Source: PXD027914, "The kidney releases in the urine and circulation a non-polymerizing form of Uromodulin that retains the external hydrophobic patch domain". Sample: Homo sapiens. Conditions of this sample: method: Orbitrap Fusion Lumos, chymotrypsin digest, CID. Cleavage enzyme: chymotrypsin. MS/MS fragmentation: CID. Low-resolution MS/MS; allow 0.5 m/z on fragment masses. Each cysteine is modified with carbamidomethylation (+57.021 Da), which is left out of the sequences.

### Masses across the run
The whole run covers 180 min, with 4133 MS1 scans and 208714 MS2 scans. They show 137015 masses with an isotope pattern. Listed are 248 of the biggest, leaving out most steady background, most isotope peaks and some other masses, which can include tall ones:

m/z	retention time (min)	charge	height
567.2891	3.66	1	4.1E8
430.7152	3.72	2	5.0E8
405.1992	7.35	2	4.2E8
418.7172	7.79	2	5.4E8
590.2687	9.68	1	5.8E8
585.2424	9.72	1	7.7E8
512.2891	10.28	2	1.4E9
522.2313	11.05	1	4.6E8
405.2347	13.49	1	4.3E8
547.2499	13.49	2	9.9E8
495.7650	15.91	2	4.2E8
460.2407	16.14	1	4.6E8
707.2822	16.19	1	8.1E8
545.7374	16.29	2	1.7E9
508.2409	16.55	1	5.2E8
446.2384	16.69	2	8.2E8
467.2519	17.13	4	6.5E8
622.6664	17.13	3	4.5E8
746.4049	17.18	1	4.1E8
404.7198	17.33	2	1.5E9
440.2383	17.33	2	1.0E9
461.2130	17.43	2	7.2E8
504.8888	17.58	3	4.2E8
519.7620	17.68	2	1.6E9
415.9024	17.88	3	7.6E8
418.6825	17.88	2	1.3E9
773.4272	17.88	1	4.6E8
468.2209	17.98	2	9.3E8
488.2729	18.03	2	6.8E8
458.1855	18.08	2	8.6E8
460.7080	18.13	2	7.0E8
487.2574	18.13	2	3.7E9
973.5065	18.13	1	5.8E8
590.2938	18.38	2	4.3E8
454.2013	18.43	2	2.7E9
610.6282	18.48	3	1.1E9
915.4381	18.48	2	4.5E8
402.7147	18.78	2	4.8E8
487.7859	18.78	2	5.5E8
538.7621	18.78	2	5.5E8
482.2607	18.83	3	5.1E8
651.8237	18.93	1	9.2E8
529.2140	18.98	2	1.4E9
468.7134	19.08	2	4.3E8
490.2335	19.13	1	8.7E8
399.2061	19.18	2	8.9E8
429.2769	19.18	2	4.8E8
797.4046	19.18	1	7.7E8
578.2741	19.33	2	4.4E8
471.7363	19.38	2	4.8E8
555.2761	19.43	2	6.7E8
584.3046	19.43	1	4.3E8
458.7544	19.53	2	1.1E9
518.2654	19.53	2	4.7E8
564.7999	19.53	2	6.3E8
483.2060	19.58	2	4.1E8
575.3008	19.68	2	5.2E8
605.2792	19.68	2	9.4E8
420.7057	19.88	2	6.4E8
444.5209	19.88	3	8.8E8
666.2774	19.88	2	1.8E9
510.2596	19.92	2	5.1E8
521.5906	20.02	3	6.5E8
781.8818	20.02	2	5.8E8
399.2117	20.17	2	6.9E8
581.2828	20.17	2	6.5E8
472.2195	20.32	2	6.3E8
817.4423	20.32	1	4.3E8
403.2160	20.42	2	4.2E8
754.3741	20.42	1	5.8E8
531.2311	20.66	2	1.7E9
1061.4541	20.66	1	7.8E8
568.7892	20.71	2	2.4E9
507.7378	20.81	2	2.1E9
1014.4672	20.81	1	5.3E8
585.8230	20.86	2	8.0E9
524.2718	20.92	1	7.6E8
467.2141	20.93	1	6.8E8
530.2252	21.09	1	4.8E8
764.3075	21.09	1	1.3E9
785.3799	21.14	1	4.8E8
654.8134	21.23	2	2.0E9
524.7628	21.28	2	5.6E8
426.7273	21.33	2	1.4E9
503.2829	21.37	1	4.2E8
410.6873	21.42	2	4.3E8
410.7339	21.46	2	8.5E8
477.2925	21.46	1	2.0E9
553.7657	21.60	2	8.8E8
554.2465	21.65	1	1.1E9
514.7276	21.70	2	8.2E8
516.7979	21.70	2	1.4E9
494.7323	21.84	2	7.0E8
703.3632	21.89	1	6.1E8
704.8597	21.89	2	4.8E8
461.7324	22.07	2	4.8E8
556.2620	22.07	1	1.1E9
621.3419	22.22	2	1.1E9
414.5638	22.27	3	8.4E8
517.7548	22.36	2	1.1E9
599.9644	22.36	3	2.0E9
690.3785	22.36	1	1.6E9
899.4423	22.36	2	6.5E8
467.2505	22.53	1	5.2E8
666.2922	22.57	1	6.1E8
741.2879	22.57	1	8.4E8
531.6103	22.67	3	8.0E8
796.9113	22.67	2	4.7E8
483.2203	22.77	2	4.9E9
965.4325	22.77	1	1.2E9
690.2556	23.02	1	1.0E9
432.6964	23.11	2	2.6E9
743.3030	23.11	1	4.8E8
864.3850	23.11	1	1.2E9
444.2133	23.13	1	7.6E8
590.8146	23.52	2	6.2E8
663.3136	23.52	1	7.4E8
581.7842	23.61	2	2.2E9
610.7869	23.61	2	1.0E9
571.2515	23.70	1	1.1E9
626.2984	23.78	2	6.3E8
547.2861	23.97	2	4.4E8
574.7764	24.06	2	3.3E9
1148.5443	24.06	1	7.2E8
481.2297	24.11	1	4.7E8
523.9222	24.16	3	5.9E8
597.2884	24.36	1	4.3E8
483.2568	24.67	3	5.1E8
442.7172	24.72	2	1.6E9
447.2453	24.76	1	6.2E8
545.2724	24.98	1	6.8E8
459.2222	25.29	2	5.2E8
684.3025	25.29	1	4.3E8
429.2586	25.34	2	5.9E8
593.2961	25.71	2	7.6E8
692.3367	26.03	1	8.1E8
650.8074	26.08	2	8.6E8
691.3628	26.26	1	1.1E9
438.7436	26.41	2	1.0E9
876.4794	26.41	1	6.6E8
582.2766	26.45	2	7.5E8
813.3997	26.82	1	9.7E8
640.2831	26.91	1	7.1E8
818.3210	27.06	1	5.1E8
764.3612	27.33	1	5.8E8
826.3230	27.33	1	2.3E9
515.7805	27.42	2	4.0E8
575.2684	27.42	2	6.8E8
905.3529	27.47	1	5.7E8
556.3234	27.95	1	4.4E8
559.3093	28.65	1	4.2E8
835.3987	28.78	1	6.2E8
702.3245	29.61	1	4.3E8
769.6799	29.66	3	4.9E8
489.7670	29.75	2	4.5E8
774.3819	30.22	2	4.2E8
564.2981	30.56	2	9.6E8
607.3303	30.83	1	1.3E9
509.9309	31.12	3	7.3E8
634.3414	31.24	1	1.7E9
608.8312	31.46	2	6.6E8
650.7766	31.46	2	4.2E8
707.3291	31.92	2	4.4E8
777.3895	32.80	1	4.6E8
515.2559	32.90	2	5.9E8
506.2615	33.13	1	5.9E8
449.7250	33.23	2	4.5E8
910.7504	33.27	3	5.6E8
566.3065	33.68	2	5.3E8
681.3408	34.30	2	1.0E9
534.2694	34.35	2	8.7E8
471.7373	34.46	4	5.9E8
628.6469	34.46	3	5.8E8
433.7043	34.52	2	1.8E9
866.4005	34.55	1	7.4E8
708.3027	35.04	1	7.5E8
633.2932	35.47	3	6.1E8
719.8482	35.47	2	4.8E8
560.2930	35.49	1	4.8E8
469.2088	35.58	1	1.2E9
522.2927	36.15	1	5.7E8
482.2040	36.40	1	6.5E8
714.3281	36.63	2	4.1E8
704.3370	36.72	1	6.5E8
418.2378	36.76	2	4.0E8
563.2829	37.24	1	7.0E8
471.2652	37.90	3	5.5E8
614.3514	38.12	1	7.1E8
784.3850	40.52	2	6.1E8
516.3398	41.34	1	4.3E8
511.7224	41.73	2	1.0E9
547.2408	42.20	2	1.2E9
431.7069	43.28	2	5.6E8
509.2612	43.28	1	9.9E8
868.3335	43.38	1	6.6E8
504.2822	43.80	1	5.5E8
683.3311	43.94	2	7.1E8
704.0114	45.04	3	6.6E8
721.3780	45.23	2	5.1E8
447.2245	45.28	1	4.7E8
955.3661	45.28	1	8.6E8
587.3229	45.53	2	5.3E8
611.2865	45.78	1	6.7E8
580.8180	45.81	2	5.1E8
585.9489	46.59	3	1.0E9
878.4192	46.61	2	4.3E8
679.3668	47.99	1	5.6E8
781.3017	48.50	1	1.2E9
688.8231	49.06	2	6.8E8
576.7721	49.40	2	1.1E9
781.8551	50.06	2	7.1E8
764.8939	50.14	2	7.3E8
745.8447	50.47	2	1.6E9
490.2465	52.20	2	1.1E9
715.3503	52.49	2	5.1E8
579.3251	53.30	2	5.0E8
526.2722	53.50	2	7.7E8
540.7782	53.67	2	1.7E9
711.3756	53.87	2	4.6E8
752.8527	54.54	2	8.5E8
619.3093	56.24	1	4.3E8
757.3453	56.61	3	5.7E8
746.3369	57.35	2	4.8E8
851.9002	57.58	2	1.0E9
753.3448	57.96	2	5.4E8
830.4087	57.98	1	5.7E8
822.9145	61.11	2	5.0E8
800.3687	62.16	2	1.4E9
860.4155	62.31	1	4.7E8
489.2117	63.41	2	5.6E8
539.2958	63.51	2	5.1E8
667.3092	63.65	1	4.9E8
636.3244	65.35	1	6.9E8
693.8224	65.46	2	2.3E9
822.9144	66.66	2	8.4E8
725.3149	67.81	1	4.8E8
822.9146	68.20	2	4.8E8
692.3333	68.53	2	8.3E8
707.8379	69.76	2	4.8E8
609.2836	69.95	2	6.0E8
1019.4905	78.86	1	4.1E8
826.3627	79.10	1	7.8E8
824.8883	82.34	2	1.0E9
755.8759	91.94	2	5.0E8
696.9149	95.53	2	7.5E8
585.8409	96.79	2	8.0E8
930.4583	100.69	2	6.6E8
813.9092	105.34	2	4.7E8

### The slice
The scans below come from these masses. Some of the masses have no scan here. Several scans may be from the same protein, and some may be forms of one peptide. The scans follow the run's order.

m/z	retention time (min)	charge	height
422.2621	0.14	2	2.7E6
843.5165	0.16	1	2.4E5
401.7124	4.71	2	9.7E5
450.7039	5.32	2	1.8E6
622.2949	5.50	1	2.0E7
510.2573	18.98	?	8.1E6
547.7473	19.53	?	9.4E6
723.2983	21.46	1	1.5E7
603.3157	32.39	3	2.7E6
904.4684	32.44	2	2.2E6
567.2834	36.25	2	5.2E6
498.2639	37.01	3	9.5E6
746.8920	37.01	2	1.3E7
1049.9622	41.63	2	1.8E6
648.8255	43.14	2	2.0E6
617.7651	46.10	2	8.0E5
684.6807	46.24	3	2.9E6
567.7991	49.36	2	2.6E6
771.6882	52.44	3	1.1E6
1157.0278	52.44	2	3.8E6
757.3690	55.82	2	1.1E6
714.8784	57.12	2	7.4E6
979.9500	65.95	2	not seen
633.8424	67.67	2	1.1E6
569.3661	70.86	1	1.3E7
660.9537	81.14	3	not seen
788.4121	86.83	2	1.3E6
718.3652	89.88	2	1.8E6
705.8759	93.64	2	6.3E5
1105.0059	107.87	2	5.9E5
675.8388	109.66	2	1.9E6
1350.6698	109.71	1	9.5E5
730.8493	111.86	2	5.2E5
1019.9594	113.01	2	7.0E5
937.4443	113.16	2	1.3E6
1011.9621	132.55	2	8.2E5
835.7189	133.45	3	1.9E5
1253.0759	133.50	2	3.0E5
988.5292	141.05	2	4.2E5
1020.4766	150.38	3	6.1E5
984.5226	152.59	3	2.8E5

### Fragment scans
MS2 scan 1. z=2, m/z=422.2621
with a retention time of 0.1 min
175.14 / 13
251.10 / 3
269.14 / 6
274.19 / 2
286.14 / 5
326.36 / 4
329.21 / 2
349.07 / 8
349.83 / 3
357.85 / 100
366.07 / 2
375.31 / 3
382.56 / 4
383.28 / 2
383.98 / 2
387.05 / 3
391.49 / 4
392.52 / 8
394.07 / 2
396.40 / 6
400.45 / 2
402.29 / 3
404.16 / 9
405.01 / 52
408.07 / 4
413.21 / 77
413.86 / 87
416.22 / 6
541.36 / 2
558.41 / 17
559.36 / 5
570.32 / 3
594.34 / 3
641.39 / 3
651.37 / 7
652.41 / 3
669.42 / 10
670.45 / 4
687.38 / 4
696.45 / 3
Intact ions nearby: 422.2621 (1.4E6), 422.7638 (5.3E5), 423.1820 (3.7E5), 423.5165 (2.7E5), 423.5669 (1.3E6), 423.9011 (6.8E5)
What it could be:
- ERGVKVR: 0.99
Source protein: 5'-3' exonuclease PLD3 (PLD3, Q8IV08)
Peak assignments:
175.14	y1
269.14	b2-NH3
274.19	y2
286.14	b2
357.85	y6(2+)
402.29	y3
413.21	p-H2O(2+)
541.36	y5-NH3
558.41	y5
559.36	y5 isotope
570.32	b5
651.37	b6-H2O
669.42	b6
670.45	b6 isotope

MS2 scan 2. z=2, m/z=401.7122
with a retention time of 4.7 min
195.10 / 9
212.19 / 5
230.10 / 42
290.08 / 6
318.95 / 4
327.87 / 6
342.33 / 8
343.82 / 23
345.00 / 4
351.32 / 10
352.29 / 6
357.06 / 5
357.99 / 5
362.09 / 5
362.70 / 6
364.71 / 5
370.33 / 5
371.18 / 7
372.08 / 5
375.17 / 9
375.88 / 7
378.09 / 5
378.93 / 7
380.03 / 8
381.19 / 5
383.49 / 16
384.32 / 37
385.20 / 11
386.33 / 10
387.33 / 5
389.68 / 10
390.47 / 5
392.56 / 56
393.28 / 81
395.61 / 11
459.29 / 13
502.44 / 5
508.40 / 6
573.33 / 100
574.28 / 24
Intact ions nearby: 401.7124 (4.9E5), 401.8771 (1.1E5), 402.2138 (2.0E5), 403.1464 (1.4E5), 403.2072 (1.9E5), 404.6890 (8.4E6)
What it could be:
- TQNGRGGL: 0.60
Source protein: 5'-3' exonuclease PLD3 (PLD3, Q8IV08), if the peptide is right
Peak assignments:
212.19	b2-H2O
230.10	b2
351.32	y7(2+)
392.56	p-H2O(2+)
459.29	y5
573.33	y6
574.28	y6 isotope

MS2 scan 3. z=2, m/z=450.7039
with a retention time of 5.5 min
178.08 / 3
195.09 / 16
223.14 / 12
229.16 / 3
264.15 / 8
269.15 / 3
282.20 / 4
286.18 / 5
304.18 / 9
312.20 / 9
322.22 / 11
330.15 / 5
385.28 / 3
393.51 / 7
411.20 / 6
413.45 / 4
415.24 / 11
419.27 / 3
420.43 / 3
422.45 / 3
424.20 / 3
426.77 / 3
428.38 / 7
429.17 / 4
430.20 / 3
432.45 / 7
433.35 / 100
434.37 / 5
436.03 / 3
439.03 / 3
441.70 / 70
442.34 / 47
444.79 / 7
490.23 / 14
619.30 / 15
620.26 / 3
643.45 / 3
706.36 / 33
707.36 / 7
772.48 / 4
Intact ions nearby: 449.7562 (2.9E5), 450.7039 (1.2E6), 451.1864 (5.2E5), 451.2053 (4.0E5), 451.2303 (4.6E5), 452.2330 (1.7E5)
What it could be:
- GHSEPSMR: 0.99
Source protein: 5'-3' exonuclease PLD3 (PLD3, Q8IV08)
Peak assignments:
195.09	b2
264.15	b3-H2O
282.20	b3
411.20	b4
441.70	p-H2O(2+)
490.23	y4
619.30	y5
620.26	y5 isotope
706.36	y6
707.36	y6 isotope

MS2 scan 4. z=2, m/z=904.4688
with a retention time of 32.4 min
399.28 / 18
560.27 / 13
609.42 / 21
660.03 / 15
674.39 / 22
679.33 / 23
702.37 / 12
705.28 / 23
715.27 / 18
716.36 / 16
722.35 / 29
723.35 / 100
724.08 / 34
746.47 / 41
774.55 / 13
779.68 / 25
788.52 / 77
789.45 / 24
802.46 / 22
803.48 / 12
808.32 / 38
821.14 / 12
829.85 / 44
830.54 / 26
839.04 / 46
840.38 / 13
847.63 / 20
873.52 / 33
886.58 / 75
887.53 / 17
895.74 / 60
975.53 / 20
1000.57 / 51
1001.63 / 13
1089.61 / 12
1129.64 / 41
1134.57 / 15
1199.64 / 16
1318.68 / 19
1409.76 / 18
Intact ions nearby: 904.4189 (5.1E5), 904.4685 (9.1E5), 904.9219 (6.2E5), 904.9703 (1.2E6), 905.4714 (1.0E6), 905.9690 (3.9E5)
What it could be:
- RLEPLHTQNTQQETL: 0.99
Source protein: Chondroitin sulfate proteoglycan 4 (CSPG4, Q6UVK1)
Peak assignments:
399.28	b3
609.42	b5
660.03	b11(2+)
702.37	y6-NH3
724.08	b12(2+)
746.47	b6
788.52	b13(2+)
839.04	b14(2+)
847.63	b7
895.74	p-H2O(2+)
975.53	b8
1089.61	b9
1199.64	y10
1318.68	b11
1409.76	y12

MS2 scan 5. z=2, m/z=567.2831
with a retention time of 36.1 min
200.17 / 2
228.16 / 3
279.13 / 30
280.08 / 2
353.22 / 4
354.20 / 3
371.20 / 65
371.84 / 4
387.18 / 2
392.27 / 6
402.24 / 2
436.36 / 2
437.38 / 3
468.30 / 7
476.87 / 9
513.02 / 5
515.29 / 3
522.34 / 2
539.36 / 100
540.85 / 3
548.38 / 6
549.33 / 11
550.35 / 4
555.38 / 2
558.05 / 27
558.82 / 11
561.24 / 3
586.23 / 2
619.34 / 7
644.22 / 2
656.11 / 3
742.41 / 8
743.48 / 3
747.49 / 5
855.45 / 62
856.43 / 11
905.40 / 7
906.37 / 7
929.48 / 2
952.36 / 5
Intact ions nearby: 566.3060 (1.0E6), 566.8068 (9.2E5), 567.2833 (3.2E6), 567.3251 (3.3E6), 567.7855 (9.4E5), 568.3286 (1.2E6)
What it could be:
- ADEAQARIPY: 0.99
Source protein: 5'-3' exonuclease PLD3 (PLD3, Q8IV08)
Peak assignments:
279.13	y2
387.18	b4
392.27	y3
476.87	b9(2+)
515.29	b5
548.38	y4
558.05	p-H2O(2+)
586.23	b6
619.34	y5
742.41	b7
743.48	b7 isotope
747.49	y6
855.45	b8
856.43	b8 isotope
929.48	y8-H2O

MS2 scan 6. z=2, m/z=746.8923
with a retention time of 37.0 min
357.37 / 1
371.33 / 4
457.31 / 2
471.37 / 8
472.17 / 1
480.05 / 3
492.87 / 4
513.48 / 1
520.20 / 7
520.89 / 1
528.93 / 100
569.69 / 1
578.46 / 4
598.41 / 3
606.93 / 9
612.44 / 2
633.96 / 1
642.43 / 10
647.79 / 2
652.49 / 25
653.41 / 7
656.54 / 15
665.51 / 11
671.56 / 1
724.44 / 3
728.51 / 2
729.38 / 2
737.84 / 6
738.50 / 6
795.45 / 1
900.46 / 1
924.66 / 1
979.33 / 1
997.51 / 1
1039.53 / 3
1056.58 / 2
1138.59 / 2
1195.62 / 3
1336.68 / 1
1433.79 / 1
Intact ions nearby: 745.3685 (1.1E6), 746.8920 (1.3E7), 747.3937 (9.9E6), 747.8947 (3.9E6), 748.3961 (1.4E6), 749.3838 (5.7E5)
What it could be:
- RISRVEAEDVGVY: 0.99
Peak assignments:
371.33	b6(2+)
471.37	b8(2+)
528.93	b9(2+)
578.46	b10(2+)
606.93	b11(2+)
656.54	b12(2+)
724.44	b6-NH3
737.84	p-H2O(2+)
1039.53	b9-NH3
1056.58	b9
1195.62	b11-NH3

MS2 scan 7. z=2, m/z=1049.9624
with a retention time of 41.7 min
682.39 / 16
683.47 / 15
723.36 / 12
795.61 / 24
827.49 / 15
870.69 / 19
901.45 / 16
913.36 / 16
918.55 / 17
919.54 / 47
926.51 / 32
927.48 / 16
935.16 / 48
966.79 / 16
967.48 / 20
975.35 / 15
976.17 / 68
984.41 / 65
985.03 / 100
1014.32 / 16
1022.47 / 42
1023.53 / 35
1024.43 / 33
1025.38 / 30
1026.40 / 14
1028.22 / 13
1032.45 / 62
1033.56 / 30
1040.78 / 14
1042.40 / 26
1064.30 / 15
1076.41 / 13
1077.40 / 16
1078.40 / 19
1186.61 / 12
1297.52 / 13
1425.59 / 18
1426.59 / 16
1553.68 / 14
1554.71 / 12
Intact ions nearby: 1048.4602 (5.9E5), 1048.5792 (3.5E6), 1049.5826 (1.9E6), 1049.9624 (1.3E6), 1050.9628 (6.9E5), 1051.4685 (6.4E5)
What it could be:
- TN(deam)NDTHTQEPSAQQGEEVL: 0.50
- TNN(deam)DTHTQEPSAQQGEEVL: 0.40
- TNNDTHTQ(deam)EPSAQQGEEVL: 0.05
Same sequence; the site is what is uncertain.
Source protein: 5'-3' exonuclease PLD3 (PLD3, Q8IV08)
Peak assignments for the leading candidate:
827.49	y15(2+)
913.36	b8
935.16	b17(2+)
984.41	b18(2+)
1040.78	p-H2O(2+)
1042.40	b9
1186.61	y11
1297.52	b12
1425.59	b13
1426.59	b13 isotope
1553.68	b14
1554.71	b14 isotope

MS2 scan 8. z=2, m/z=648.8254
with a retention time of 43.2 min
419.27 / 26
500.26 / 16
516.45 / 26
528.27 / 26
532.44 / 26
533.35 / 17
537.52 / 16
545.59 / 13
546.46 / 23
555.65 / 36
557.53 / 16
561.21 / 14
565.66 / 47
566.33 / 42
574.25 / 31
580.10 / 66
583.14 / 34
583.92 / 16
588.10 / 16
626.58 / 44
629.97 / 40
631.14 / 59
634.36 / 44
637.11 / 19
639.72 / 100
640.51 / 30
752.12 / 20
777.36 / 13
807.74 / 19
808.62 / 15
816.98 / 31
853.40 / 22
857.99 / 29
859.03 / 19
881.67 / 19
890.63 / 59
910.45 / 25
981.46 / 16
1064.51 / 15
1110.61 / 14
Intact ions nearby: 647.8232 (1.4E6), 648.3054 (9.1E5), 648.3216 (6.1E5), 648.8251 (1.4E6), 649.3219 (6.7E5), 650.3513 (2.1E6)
What it could be:
- SVEAGPVHTDATL: 0.99
Source protein: Chondroitin sulfate proteoglycan 4 (CSPG4, Q6UVK1)
Peak assignments:
419.27	y4
555.65	y11(2+)
639.72	p-H2O(2+)
777.36	b8
853.40	y8
910.45	y9
981.46	y10
1064.51	b11
1110.61	y11

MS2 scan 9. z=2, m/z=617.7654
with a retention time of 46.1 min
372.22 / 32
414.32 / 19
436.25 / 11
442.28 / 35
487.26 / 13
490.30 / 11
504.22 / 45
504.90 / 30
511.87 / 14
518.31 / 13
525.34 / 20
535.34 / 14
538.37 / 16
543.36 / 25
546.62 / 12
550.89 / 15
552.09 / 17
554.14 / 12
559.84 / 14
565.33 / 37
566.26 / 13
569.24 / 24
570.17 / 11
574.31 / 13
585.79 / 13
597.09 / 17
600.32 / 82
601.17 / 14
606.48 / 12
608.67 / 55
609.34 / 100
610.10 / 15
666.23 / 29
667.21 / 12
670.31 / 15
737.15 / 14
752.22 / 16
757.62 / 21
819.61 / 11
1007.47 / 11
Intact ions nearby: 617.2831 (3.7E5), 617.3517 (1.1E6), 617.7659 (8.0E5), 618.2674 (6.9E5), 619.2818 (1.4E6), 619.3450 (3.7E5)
What it could be:
- SGNYFTETAGTS: 0.70
Source protein: 5'-3' exonuclease PLD3 (PLD3, Q8IV08), if the peptide is right
Peak assignments:
436.25	y5
552.09	b5-NH3
565.33	y6
566.26	y6 isotope
569.24	b5
570.17	b5 isotope
608.67	p-H2O(2+)
666.23	y7
667.21	y7 isotope
670.31	b6

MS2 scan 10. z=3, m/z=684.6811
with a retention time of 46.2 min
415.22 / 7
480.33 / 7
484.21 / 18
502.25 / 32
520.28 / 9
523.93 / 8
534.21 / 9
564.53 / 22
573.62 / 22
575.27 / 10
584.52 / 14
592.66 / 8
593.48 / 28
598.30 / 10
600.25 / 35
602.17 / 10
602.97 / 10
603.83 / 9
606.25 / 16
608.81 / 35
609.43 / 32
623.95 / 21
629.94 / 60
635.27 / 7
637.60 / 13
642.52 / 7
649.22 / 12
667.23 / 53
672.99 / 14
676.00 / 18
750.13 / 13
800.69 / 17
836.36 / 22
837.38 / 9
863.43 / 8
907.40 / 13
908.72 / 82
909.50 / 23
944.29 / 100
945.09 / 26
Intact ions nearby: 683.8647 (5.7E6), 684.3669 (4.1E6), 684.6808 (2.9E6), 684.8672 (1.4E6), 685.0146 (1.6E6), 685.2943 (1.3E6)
What it could be:
- RAHLQGPAGASVAGPQTSEAF: 0.99
Source protein: Chondroitin sulfate proteoglycan 4 (CSPG4, Q6UVK1)
Peak assignments:
480.33	b10(2+)
523.93	b11(2+)
534.21	b17(3+)
564.53	b12-H2O(2+)
573.62	b12(2+)
606.25	b5
608.81	b13(2+)
629.94	b20(3+)
635.27	a6
637.60	b14(2+)
750.13	b16(2+)
800.69	b17(2+)
836.36	y8
837.38	y8 isotope
907.40	y9
908.72	b19(2+)
944.29	b20(2+)

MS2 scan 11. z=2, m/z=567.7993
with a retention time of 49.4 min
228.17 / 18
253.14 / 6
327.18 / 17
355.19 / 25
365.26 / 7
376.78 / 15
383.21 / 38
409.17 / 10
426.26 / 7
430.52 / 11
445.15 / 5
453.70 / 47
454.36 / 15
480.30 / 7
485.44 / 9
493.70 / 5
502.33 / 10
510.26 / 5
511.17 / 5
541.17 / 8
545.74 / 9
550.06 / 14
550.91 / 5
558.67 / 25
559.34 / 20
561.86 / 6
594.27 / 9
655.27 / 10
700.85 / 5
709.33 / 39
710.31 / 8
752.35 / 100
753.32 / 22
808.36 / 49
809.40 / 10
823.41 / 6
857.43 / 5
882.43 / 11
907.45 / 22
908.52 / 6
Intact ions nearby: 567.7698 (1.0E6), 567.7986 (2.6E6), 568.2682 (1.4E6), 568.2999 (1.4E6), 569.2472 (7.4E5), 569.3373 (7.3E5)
What it could be:
- LNVVDNARSF: 0.99
Source protein: 5'-3' exonuclease PLD3 (PLD3, Q8IV08)
Peak assignments:
228.17	b2
253.14	y2
327.18	b3
355.19	y6(2+)
409.17	y3 or b4-NH3
426.26	b4
454.36	y8(2+)
480.30	y4
485.44	b9(2+)
502.33	y9-H2O(2+)
511.17	y9(2+)
541.17	b5
558.67	p-H2O(2+)
594.27	y5
655.27	b6
709.33	y6
710.31	y6 isotope
808.36	y7
809.40	y7 isotope
882.43	b8
907.45	y8
908.52	y8 isotope

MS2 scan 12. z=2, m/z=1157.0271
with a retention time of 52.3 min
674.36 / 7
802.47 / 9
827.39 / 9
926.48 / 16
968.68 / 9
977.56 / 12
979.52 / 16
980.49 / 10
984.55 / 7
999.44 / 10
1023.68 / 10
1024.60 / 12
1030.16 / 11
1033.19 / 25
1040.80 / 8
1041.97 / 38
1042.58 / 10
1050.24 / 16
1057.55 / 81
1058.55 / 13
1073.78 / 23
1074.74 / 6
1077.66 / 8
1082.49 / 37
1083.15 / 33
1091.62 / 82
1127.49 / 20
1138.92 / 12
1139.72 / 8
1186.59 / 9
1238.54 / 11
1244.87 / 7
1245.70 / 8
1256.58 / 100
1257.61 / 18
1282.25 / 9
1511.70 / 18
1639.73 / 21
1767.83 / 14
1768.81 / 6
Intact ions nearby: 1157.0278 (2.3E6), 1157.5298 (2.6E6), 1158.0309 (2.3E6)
What it could be:
- TLTNN(deam)DTHTQEPSAQQGEEVL: 0.50
- TLTN(deam)NDTHTQEPSAQQGEEVL: 0.40
Same sequence; the site is what is uncertain.
Source protein: 5'-3' exonuclease PLD3 (PLD3, Q8IV08)
Peak assignments for the leading candidate:
674.36	y6
802.47	y7
827.39	y15(2+)
977.56	b18(2+)
999.44	b9
1041.97	b19(2+)
1050.24	y19(2+)
1057.55	y10
1058.55	y10 isotope
1082.49	b20-H2O(2+)
1091.62	b20(2+)
1127.49	b10
1186.59	y11
1238.54	b11-H2O
1256.58	b11
1257.61	b11 isotope
1511.70	b14
1639.73	b15
1767.83	b16

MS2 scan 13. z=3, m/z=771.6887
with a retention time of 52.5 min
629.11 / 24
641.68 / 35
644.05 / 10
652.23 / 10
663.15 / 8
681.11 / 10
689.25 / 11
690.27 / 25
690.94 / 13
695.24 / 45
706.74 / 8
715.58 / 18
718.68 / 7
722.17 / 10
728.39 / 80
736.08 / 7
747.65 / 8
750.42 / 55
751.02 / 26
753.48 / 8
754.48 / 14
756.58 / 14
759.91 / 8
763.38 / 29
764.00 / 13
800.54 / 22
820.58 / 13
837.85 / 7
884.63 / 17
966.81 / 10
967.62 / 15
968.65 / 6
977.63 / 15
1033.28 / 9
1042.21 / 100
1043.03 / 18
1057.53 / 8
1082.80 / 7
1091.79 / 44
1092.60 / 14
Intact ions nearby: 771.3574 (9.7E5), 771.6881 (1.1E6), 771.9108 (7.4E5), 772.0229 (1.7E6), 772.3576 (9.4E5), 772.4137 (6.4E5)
What it could be:
- TLTN(deam)NDTHTQEPSAQQGEEVL: 0.35
- TLTNN(deam)DTHTQEPSAQQGEEVL: 0.35
- TLTNNDTHTQ(deam)EPSAQQGEEVL: 0.15
Same sequence; the site is what is uncertain.
Source protein: 5'-3' exonuclease PLD3 (PLD3, Q8IV08)
Peak assignments for the leading candidate:
629.11	b11(2+)
756.58	b14(2+)
820.58	b15(2+)
884.63	b16(2+)
977.63	b18(2+)
1042.21	b19(2+)
1057.53	y10
1091.79	b20(2+)

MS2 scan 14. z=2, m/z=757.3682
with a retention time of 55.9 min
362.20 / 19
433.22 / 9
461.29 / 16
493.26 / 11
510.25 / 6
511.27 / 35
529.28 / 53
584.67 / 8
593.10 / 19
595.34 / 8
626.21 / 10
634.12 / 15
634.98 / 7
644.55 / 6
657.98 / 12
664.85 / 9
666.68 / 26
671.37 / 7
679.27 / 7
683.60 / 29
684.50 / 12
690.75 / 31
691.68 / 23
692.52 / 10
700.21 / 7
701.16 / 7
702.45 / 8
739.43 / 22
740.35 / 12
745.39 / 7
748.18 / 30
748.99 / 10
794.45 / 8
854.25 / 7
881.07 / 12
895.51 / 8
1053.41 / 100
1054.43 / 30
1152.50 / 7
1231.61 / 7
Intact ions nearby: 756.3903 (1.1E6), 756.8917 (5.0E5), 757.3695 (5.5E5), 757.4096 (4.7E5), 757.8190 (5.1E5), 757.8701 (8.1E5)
What it could be:
- FTQDDIQAGRVTY: 0.99
Source protein: Chondroitin sulfate proteoglycan 4 (CSPG4, Q6UVK1)
Peak assignments:
595.34	y5
702.45	b6-H2O
748.18	p-H2O(2+)
794.45	y7
1231.61	b11

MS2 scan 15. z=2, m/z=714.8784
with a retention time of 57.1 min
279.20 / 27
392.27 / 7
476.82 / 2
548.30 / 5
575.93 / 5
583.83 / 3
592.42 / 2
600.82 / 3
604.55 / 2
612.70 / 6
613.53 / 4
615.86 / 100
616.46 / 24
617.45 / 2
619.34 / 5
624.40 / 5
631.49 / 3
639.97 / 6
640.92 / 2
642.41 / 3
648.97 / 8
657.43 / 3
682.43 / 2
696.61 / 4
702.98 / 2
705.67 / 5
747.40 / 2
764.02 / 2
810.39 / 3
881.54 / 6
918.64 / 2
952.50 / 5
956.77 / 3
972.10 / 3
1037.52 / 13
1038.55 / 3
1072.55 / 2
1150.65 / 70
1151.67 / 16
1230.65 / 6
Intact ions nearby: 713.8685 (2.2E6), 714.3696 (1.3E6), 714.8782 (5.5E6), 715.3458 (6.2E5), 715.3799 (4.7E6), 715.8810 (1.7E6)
Against scan 5, the neutral mass is about 295.19 Da heavier. Shared peaks include that scan's y2, y3, y4, y5 and y6. Shifted by that mass: scan 5's b4 to 682.43 (b7 here), b5 to 810.39 (b8 here), b6 to 881.54 (b9 here), b7 to 1037.52 (b10 here), b8 to 1150.65 (b11 here).
What it could be:
- VVPADEAQARIPY: 0.99
Source protein: 5'-3' exonuclease PLD3 (PLD3, Q8IV08)
Peak assignments:
279.20	y2
392.27	y3
548.30	y4
615.86	y11(2+)
619.34	y5
682.43	b7
747.40	y6
810.39	b8
881.54	b9
1037.52	b10
1038.55	b10 isotope
1150.65	b11
1151.67	b11 isotope

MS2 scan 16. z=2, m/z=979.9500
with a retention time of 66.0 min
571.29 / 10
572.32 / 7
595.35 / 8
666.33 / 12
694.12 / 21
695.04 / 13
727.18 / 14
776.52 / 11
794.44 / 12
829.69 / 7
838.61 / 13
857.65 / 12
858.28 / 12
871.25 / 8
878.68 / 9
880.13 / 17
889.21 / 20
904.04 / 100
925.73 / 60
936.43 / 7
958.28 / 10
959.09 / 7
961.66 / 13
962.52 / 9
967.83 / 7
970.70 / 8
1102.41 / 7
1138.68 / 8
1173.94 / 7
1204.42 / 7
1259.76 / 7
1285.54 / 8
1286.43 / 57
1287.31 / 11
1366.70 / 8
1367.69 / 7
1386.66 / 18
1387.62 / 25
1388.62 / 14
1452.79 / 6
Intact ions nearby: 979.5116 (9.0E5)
What it could be:
- SDGQGFTQDDIQAGRVTY picked at isotope +1: 0.90
Source protein: Chondroitin sulfate proteoglycan 4 (CSPG4, Q6UVK1)
Peak assignments:
595.35	y5
666.33	y6
776.52	y7-H2O
794.44	y7
838.61	b16(2+)
878.68	y16(2+)
889.21	b17(2+)
936.43	b9
970.70	p-H2O(2+)
1366.70	y12
1367.69	y12 isotope

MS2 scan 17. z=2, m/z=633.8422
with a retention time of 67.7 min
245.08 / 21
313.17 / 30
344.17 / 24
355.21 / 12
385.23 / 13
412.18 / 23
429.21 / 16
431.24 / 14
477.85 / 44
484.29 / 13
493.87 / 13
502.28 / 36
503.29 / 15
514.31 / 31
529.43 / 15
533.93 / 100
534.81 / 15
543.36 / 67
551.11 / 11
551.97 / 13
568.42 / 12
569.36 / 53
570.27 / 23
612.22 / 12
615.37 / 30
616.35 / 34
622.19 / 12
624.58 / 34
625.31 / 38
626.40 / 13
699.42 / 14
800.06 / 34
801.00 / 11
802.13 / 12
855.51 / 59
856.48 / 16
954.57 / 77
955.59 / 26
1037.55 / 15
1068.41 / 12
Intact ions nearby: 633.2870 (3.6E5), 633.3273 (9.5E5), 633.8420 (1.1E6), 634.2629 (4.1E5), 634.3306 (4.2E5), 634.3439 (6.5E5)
What it could be:
- TQVKELGVVMY: 0.99
Source protein: 5'-3' exonuclease PLD3 (PLD3, Q8IV08)
Peak assignments:
313.17	y2
412.18	y3
429.21	a4
477.85	b9(2+)
543.36	b10(2+)
568.42	y5 or b5-H2O
625.31	p-H2O(2+)
699.42	b6
855.51	b8
856.48	b8 isotope
954.57	b9
955.59	b9 isotope
1037.55	y9

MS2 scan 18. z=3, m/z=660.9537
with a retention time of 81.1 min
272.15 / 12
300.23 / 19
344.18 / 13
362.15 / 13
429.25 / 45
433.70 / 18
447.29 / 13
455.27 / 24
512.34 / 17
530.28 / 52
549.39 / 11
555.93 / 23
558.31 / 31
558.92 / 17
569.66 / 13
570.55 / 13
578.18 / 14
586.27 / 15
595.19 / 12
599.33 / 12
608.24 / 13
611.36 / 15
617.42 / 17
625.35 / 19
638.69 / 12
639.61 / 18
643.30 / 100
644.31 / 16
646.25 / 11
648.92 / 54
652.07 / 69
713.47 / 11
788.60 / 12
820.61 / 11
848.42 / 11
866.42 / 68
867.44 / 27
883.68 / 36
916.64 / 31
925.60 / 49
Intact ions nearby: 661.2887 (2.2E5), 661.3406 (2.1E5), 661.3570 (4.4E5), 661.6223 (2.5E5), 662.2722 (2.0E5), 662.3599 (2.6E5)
What it could be:
- EHEM(ox)PPEPFWEAHDTL: 0.80
Source protein: Chondroitin sulfate proteoglycan 4 (CSPG4, Q6UVK1), if the peptide is right
Peak assignments:
272.15	b4(2+)
433.70	b7(2+)
549.39	y9-H2O(2+)
555.93	b9(2+)
558.31	y9(2+)
617.42	b15(3+)
648.92	b10(2+)
713.47	b11(2+)
848.42	b7-H2O
866.42	b7
867.44	b7 isotope
916.64	b15-H2O(2+)
925.60	b15(2+)

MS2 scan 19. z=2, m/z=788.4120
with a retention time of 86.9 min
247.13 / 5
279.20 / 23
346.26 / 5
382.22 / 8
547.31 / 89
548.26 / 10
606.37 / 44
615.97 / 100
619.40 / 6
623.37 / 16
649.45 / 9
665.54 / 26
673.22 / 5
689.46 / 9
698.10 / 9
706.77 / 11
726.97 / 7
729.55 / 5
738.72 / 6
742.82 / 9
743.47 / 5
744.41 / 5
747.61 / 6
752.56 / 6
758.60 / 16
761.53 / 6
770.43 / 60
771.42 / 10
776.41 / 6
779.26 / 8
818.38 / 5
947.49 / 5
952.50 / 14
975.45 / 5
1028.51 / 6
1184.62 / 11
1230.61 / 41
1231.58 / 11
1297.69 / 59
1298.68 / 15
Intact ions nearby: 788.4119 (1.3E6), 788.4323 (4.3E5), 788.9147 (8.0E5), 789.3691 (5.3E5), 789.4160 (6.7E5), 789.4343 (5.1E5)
Relative to scan 15, the neutral mass is about 147.07 Da heavier. The peaks in common include that scan's y2, y5, y6 and y11(2+). Moved by the same mass: that scan's b9 to 1028.51 (b10 here), b10 to 1184.62 (b11 here), b11 to 1297.69 (b12 here).
What it could be:
- FVVPADEAQARIPY: 0.99
Source protein: 5'-3' exonuclease PLD3 (PLD3, Q8IV08)
Peak assignments:
247.13	b2
279.20	y2
346.26	b3
615.97	y11(2+)
619.40	y5
649.45	b12(2+)
665.54	y12(2+)
698.10	b13(2+)
729.55	y6-H2O
747.61	y6
779.26	p-H2O(2+)
818.38	y7
947.49	y8
1028.51	b10
1184.62	b11
1230.61	y11
1231.58	y11 isotope
1297.69	b12
1298.68	b12 isotope

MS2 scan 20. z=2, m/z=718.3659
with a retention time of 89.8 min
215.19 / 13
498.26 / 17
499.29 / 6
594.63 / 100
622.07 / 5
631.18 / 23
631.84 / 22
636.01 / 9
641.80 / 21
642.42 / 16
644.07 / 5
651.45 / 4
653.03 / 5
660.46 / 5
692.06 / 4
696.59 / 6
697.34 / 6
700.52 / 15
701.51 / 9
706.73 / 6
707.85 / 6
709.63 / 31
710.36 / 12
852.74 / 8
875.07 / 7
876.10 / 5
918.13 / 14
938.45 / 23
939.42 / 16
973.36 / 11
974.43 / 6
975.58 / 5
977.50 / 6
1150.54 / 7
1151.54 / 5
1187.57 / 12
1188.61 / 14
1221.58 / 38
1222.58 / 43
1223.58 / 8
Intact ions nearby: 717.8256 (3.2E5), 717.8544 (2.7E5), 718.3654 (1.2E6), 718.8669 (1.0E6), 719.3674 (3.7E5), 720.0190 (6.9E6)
What it could be:
- TFPIHIGGDPDAPV: 0.90
Source protein: Chondroitin sulfate proteoglycan 4 (CSPG4, Q6UVK1)
Peak assignments:
215.19	y2
498.26	y5
499.29	y5 isotope
594.63	y12(2+)
709.63	p-H2O(2+)
938.45	b9
939.42	b9 isotope
977.50	y10
1150.54	b11
1151.54	b11 isotope
1187.57	y12
1221.58	b12

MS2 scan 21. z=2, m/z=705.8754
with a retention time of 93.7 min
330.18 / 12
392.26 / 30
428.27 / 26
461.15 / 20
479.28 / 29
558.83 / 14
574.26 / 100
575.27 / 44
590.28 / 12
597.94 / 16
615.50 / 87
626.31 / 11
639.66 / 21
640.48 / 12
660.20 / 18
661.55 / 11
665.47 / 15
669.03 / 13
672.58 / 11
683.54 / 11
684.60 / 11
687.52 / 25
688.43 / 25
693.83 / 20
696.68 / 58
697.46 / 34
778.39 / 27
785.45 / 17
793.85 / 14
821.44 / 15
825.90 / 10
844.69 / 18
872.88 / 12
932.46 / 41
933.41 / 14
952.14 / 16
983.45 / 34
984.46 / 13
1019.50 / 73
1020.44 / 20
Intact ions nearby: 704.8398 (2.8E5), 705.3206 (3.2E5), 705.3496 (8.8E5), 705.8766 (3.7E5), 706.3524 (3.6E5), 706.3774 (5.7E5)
What it could be:
- RVTAPPYFSPLY: 0.99
Source protein: Chondroitin sulfate proteoglycan 4 (CSPG4, Q6UVK1)
Peak assignments:
392.26	y3
428.27	b4
479.28	y4
558.83	b10(2+)
615.50	b11(2+)
626.31	y5
696.68	p-H2O(2+)
785.45	b7
932.46	b8
933.41	b8 isotope
983.45	y8
984.46	y8 isotope
1019.50	b9
1020.44	b9 isotope

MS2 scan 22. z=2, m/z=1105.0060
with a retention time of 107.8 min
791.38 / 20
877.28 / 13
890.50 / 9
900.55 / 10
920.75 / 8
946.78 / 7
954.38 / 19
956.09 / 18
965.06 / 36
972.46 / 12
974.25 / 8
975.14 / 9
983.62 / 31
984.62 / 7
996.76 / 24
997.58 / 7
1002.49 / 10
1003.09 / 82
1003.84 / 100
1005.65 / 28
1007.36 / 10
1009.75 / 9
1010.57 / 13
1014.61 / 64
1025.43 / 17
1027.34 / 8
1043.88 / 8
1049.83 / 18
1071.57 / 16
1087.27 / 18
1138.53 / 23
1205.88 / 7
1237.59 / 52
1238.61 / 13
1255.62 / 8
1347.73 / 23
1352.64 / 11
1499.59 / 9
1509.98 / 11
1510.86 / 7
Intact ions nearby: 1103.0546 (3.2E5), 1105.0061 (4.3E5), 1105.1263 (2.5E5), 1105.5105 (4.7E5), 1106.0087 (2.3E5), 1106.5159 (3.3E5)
What it could be:
- HAQQDSTGEALVN(deam)FTQAEVY: 0.85
Source protein: Chondroitin sulfate proteoglycan 4 (CSPG4, Q6UVK1)
Peak assignments:
900.55	b17(2+)
954.38	b9
965.06	b18(2+)
972.46	y8
1007.36	b10-H2O
1014.61	b19(2+)
1025.43	b10
1071.57	y9
1138.53	b11
1237.59	b12
1255.62	y11
1352.64	b13
1499.59	b14

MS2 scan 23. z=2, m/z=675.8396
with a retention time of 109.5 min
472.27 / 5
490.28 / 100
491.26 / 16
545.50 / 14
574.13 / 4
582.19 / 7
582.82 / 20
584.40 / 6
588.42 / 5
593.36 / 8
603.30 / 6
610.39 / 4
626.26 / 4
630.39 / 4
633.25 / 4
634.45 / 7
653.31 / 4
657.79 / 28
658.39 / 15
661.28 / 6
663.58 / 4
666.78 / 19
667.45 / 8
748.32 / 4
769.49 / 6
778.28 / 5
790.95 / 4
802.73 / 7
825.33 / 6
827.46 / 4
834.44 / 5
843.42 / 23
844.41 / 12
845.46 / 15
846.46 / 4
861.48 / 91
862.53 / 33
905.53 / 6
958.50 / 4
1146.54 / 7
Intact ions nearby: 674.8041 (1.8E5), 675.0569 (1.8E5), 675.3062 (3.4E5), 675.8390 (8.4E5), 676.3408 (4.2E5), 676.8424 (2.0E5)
What it could be:
- FLGQAGSSIPSTW: 0.99
Source protein: 5'-3' exonuclease PLD3 (PLD3, Q8IV08)
Peak assignments:
472.27	y4-H2O
490.28	y4
491.26	y4 isotope
603.30	y5
661.28	b7
666.78	p-H2O(2+)
748.32	b8
834.44	y8
843.42	b9-H2O
861.48	b9
862.53	b9 isotope
905.53	y9
958.50	b10
1146.54	b12

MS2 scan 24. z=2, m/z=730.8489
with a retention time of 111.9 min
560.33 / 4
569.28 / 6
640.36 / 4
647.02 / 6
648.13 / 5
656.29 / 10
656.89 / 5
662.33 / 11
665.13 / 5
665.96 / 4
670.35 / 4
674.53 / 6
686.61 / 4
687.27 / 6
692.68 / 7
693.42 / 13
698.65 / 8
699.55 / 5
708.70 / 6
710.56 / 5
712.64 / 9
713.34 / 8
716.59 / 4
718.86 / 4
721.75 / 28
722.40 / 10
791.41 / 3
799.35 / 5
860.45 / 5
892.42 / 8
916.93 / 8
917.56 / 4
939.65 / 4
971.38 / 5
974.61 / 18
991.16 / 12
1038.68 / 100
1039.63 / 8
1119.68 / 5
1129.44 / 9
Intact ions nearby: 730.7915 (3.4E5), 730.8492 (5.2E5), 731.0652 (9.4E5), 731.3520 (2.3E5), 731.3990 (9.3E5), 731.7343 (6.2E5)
What it could be:
- SGNYFTETAGTSLL: 0.90
Source protein: 5'-3' exonuclease PLD3 (PLD3, Q8IV08)
Peak assignments:
569.28	b5
662.33	y7
670.35	b6
721.75	p-H2O(2+)
791.41	y8
799.35	b7
892.42	y9
971.38	b9
1129.44	b11

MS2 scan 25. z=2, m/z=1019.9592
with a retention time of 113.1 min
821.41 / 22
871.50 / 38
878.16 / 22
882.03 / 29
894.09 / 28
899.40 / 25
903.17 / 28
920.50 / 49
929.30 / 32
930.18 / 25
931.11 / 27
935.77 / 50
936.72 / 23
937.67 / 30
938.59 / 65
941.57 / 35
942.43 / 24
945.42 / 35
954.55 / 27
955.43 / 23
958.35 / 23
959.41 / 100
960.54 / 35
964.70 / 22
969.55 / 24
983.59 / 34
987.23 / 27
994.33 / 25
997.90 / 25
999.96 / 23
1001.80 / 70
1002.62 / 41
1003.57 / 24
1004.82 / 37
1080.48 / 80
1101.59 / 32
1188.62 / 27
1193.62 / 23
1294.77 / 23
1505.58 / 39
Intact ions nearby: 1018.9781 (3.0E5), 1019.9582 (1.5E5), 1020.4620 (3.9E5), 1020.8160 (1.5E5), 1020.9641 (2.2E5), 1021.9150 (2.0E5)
What it could be:
- NQETPM(ox)EICLN(deam)GTPALAY: 0.55
Source protein: 5'-3' exonuclease PLD3 (PLD3, Q8IV08), if the peptide is right
Peak assignments:
920.50	y9
959.41	b8
960.54	b8 isotope
1080.48	y10
1193.62	y11
1505.58	b13

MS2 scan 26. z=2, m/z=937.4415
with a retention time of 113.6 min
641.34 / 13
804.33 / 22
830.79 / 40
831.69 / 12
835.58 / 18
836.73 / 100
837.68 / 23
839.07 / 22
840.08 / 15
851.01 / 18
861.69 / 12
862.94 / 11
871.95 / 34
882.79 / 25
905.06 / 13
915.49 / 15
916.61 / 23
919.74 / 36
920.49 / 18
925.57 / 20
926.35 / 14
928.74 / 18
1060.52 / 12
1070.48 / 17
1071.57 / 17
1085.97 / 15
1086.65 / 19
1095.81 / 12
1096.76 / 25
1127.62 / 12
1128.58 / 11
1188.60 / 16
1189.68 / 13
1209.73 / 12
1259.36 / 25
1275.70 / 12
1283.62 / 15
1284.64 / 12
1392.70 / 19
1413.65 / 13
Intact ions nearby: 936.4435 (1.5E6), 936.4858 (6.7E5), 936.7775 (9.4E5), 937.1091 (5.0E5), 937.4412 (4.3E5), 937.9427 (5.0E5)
What it could be:
- (pyro)-QFGELQKQGAGGVEGAEW: 0.90
Source protein: Chondroitin sulfate proteoglycan 4 (CSPG4, Q6UVK1)
Peak assignments:
804.33	y8
835.58	b17(2+)
925.57	b8-NH3
928.74	p-H2O(2+)
1060.52	y11
1070.48	b10
1127.62	b11
1188.60	y12
1189.68	y12 isotope
1283.62	b13
1284.64	b13 isotope

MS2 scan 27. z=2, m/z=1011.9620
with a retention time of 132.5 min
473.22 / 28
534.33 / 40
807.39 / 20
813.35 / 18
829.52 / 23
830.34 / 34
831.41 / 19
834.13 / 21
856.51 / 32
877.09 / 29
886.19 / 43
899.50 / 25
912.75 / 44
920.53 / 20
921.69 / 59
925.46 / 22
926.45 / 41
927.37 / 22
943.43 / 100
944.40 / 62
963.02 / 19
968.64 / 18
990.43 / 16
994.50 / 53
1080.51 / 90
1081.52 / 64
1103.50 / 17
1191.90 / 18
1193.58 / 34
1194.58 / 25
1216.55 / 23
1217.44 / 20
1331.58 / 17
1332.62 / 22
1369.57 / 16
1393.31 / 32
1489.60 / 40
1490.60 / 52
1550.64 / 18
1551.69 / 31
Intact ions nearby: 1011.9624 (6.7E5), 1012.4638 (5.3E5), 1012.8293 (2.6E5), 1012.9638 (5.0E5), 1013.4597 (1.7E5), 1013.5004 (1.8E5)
What it could be:
- NQETPMEICLN(deam)GTPALAY: 0.90
Source protein: 5'-3' exonuclease PLD3 (PLD3, Q8IV08)
Peak assignments:
473.22	b4
534.33	y5
807.39	y8
813.35	b7-NH3
830.34	b7
831.41	b7 isotope
920.53	y9
925.46	b8-H2O
926.45	b8-NH3
927.37	b8-NH3 isotope
943.43	b8
944.40	b8 isotope
1080.51	y10
1081.52	y10 isotope
1103.50	b9
1193.58	y11
1194.58	y11 isotope
1216.55	b10
1217.44	b10 isotope
1331.58	b11
1489.60	b13
1550.64	y14

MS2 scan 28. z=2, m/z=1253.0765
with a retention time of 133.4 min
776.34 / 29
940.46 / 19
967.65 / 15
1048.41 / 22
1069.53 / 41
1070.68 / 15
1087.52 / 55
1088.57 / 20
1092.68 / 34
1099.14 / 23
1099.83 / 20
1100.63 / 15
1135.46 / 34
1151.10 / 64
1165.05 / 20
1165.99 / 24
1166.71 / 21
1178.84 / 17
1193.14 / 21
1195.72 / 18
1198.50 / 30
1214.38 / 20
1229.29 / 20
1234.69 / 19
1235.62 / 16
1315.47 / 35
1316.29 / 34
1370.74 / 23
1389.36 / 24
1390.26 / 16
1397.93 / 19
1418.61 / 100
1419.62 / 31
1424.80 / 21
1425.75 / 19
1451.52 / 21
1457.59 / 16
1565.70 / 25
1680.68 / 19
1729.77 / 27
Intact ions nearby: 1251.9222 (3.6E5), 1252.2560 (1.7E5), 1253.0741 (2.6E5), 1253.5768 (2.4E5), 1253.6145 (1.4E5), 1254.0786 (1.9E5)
What it could be:
- VESIPEGLDFPN(deam)ASTGNPSTSQAW: 0.85
Source protein: 5'-3' exonuclease PLD3 (PLD3, Q8IV08)
Peak assignments:
776.34	y7
940.46	b9
1048.41	y10
1069.53	b10-H2O
1070.68	b10-H2O isotope
1087.52	b10
1088.57	b10 isotope
1135.46	y11
1166.71	b11-H2O
1370.74	b13
1418.61	y14
1419.62	y14 isotope
1457.59	b14
1565.70	y15
1680.68	y16
1729.77	b17

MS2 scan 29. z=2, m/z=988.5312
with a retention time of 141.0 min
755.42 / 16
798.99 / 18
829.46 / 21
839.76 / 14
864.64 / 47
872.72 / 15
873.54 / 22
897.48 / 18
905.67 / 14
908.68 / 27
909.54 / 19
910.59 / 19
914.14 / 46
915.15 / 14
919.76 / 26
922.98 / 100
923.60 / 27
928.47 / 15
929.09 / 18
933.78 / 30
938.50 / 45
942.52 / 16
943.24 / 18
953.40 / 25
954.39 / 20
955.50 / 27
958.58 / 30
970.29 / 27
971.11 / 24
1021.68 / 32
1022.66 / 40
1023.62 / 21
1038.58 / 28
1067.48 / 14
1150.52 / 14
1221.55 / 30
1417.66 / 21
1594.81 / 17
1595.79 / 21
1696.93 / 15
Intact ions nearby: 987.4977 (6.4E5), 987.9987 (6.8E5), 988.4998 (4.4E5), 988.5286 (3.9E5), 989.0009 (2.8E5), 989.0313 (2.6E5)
Against scan 20, the neutral mass is about 540.33 Da heavier. The peaks in common include scan 20's b9, b11 and b12. Moved by the same mass, divided by the ion's charge: scan 20's y2 to 755.42 (y7 here), y5 to 1038.58 (y10 here), y12(2+) to 864.64 (y17(2+) here).
What it could be:
- TFPIHIGGDPDAPVLTNVL: 0.90
Source protein: Chondroitin sulfate proteoglycan 4 (CSPG4, Q6UVK1)
Peak assignments:
755.42	y7
864.64	y17(2+)
873.54	b17(2+)
922.98	b18(2+)
938.50	b9
1038.58	y10
1150.52	b11
1221.55	b12
1417.66	b14

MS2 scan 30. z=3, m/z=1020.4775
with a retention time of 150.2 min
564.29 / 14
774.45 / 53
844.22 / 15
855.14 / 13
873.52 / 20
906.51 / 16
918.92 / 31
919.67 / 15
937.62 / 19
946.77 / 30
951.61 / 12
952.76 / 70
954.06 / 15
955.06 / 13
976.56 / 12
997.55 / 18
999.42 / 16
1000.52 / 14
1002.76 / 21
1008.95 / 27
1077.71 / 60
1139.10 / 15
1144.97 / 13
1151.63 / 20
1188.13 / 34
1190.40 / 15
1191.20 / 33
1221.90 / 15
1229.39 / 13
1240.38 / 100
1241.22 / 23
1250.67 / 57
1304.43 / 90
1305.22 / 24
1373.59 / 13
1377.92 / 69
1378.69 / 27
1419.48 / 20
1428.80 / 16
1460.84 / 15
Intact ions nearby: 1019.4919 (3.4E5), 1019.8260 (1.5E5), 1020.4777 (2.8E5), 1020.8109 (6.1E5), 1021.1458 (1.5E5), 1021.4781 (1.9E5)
What it could be:
- MISRTPEVTCVVVDVSQDDPEVQFTW and a sodium ion in place of a proton (+21.982 Da), position not fixed by the fragments: 0.40
Peak assignments:
564.29	y4-NH3
844.22	b15(2+)
906.51	y7
951.61	b17(2+)
997.55	b9-H2O
1008.95	b18(2+)
1077.71	b19(2+)
1190.40	b21(2+)
1240.38	b22(2+)
1304.43	b23(2+)
1373.59	y11 or b12
1377.92	b24(2+)

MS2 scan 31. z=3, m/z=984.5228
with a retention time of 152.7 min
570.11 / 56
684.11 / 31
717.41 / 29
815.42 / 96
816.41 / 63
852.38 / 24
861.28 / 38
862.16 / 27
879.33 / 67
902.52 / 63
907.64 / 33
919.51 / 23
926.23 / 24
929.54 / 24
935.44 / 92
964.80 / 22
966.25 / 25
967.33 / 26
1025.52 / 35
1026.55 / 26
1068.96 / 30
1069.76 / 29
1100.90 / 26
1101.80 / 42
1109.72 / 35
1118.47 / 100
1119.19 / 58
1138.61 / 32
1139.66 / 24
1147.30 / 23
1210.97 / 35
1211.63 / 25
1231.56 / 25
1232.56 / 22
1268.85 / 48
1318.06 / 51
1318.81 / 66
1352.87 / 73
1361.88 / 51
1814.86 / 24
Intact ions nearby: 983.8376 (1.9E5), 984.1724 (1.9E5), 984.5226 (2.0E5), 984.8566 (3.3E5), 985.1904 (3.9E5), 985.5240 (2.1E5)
What it could be:
- RLAQGSAMPILPAN(deam)LSVETNAVGQDVSVL: 0.50
- RLAQGSAMPILPANLSVETN(deam)AVGQDVSVL: 0.30
Same sequence; the site is what is uncertain.
Source protein: Chondroitin sulfate proteoglycan 4 (CSPG4, Q6UVK1), if the peptide is right
Peak assignments for the leading candidate:
570.11	b11(2+)
717.41	y7
815.42	b8
816.41	y8
852.38	b17-NH3(2+) or b17-H2O(2+)
861.28	b17(2+)
967.33	b19-H2O(2+) or b19-NH3(2+)
1025.52	b10
1026.55	b10 isotope
1068.96	b21(2+)
1118.47	b22(2+)
1138.61	b11
1139.66	b11 isotope
1210.97	b24(2+)
1231.56	y12
1232.56	y12 isotope
1318.06	b26(2+)

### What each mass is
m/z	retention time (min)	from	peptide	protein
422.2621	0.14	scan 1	ERGVKVR	PLD3
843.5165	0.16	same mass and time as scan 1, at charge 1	ERGVKVR	PLD3
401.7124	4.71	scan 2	TQNGRGGL (uncertain)	PLD3, if the peptide is right
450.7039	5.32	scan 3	GHSEPSMR	PLD3
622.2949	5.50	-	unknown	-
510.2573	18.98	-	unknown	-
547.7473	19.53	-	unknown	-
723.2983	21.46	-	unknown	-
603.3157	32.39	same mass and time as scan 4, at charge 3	RLEPLHTQNTQQETL	CSPG4
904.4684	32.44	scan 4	RLEPLHTQNTQQETL	CSPG4
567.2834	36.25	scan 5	ADEAQARIPY	PLD3
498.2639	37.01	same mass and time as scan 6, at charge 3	RISRVEAEDVGVY	-
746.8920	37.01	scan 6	RISRVEAEDVGVY	-
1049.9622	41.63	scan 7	TN(deam)NDTHTQEPSAQQGEEVL (site uncertain)	PLD3
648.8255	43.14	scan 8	SVEAGPVHTDATL	CSPG4
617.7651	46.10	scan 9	SGNYFTETAGTS (uncertain)	PLD3, if the peptide is right
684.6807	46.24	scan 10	RAHLQGPAGASVAGPQTSEAF	CSPG4
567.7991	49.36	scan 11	LNVVDNARSF	PLD3
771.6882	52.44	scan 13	TLTN(deam)NDTHTQEPSAQQGEEVL (site uncertain)	PLD3
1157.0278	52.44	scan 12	TLTNN(deam)DTHTQEPSAQQGEEVL (site uncertain)	PLD3
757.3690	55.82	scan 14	FTQDDIQAGRVTY	CSPG4
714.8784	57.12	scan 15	VVPADEAQARIPY	PLD3
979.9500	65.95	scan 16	SDGQGFTQDDIQAGRVTY picked at isotope +1	CSPG4
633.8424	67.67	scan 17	TQVKELGVVMY	PLD3
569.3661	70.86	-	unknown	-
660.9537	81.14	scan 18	EHEM(ox)PPEPFWEAHDTL (uncertain)	CSPG4, if the peptide is right
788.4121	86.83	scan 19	FVVPADEAQARIPY	PLD3
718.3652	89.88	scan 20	TFPIHIGGDPDAPV	CSPG4
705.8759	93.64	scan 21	RVTAPPYFSPLY	CSPG4
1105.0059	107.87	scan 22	HAQQDSTGEALVN(deam)FTQAEVY	CSPG4
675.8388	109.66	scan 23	FLGQAGSSIPSTW	PLD3
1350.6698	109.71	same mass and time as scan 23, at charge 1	FLGQAGSSIPSTW	PLD3
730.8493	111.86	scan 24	SGNYFTETAGTSLL	PLD3
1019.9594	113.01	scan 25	NQETPM(ox)EICLN(deam)GTPALAY (uncertain)	PLD3, if the peptide is right
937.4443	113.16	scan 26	(pyro)-QFGELQKQGAGGVEGAEW	CSPG4
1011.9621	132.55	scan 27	NQETPMEICLN(deam)GTPALAY	PLD3
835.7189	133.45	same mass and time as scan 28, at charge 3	VESIPEGLDFPN(deam)ASTGNPSTSQAW	PLD3
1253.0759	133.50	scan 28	VESIPEGLDFPN(deam)ASTGNPSTSQAW	PLD3
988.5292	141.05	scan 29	TFPIHIGGDPDAPVLTNVL	CSPG4
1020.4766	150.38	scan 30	MISRTPEVTCVVVDVSQDDPEVQFTW plus a sodium ion in place of a proton (+21.982 Da), site not determined (only a guess)	-
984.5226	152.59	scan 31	RLAQGSAMPILPAN(deam)LSVETNAVGQDVSVL (only a guess)	CSPG4, if the peptide is right

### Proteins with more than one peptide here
- Scans 1, 3, 5, 7, 11, 12, 13, 15, 17, 19, 23, 24, 27 and 28: 13 peptides of 5'-3' exonuclease PLD3 (PLD3, Q8IV08). These scans cover residues 86-109, 128-148, 225-235, 253-265, 274-291, 312-321, 355-361, 368-375, 398-411 and 434-447 of its 490 residues. Scans 2, 9 and 25 may belong here too.
- Scans 4, 8, 10, 14, 16, 20, 21, 22, 26 and 29: 10 peptides of Chondroitin sulfate proteoglycan 4 (CSPG4, Q6UVK1). These scans cover residues 708-725, 788-802, 842-859, 876-906, 1214-1226, 1633-1652 and 1801-1821 of its 2322 residues. Scans 18 and 31 may belong here too.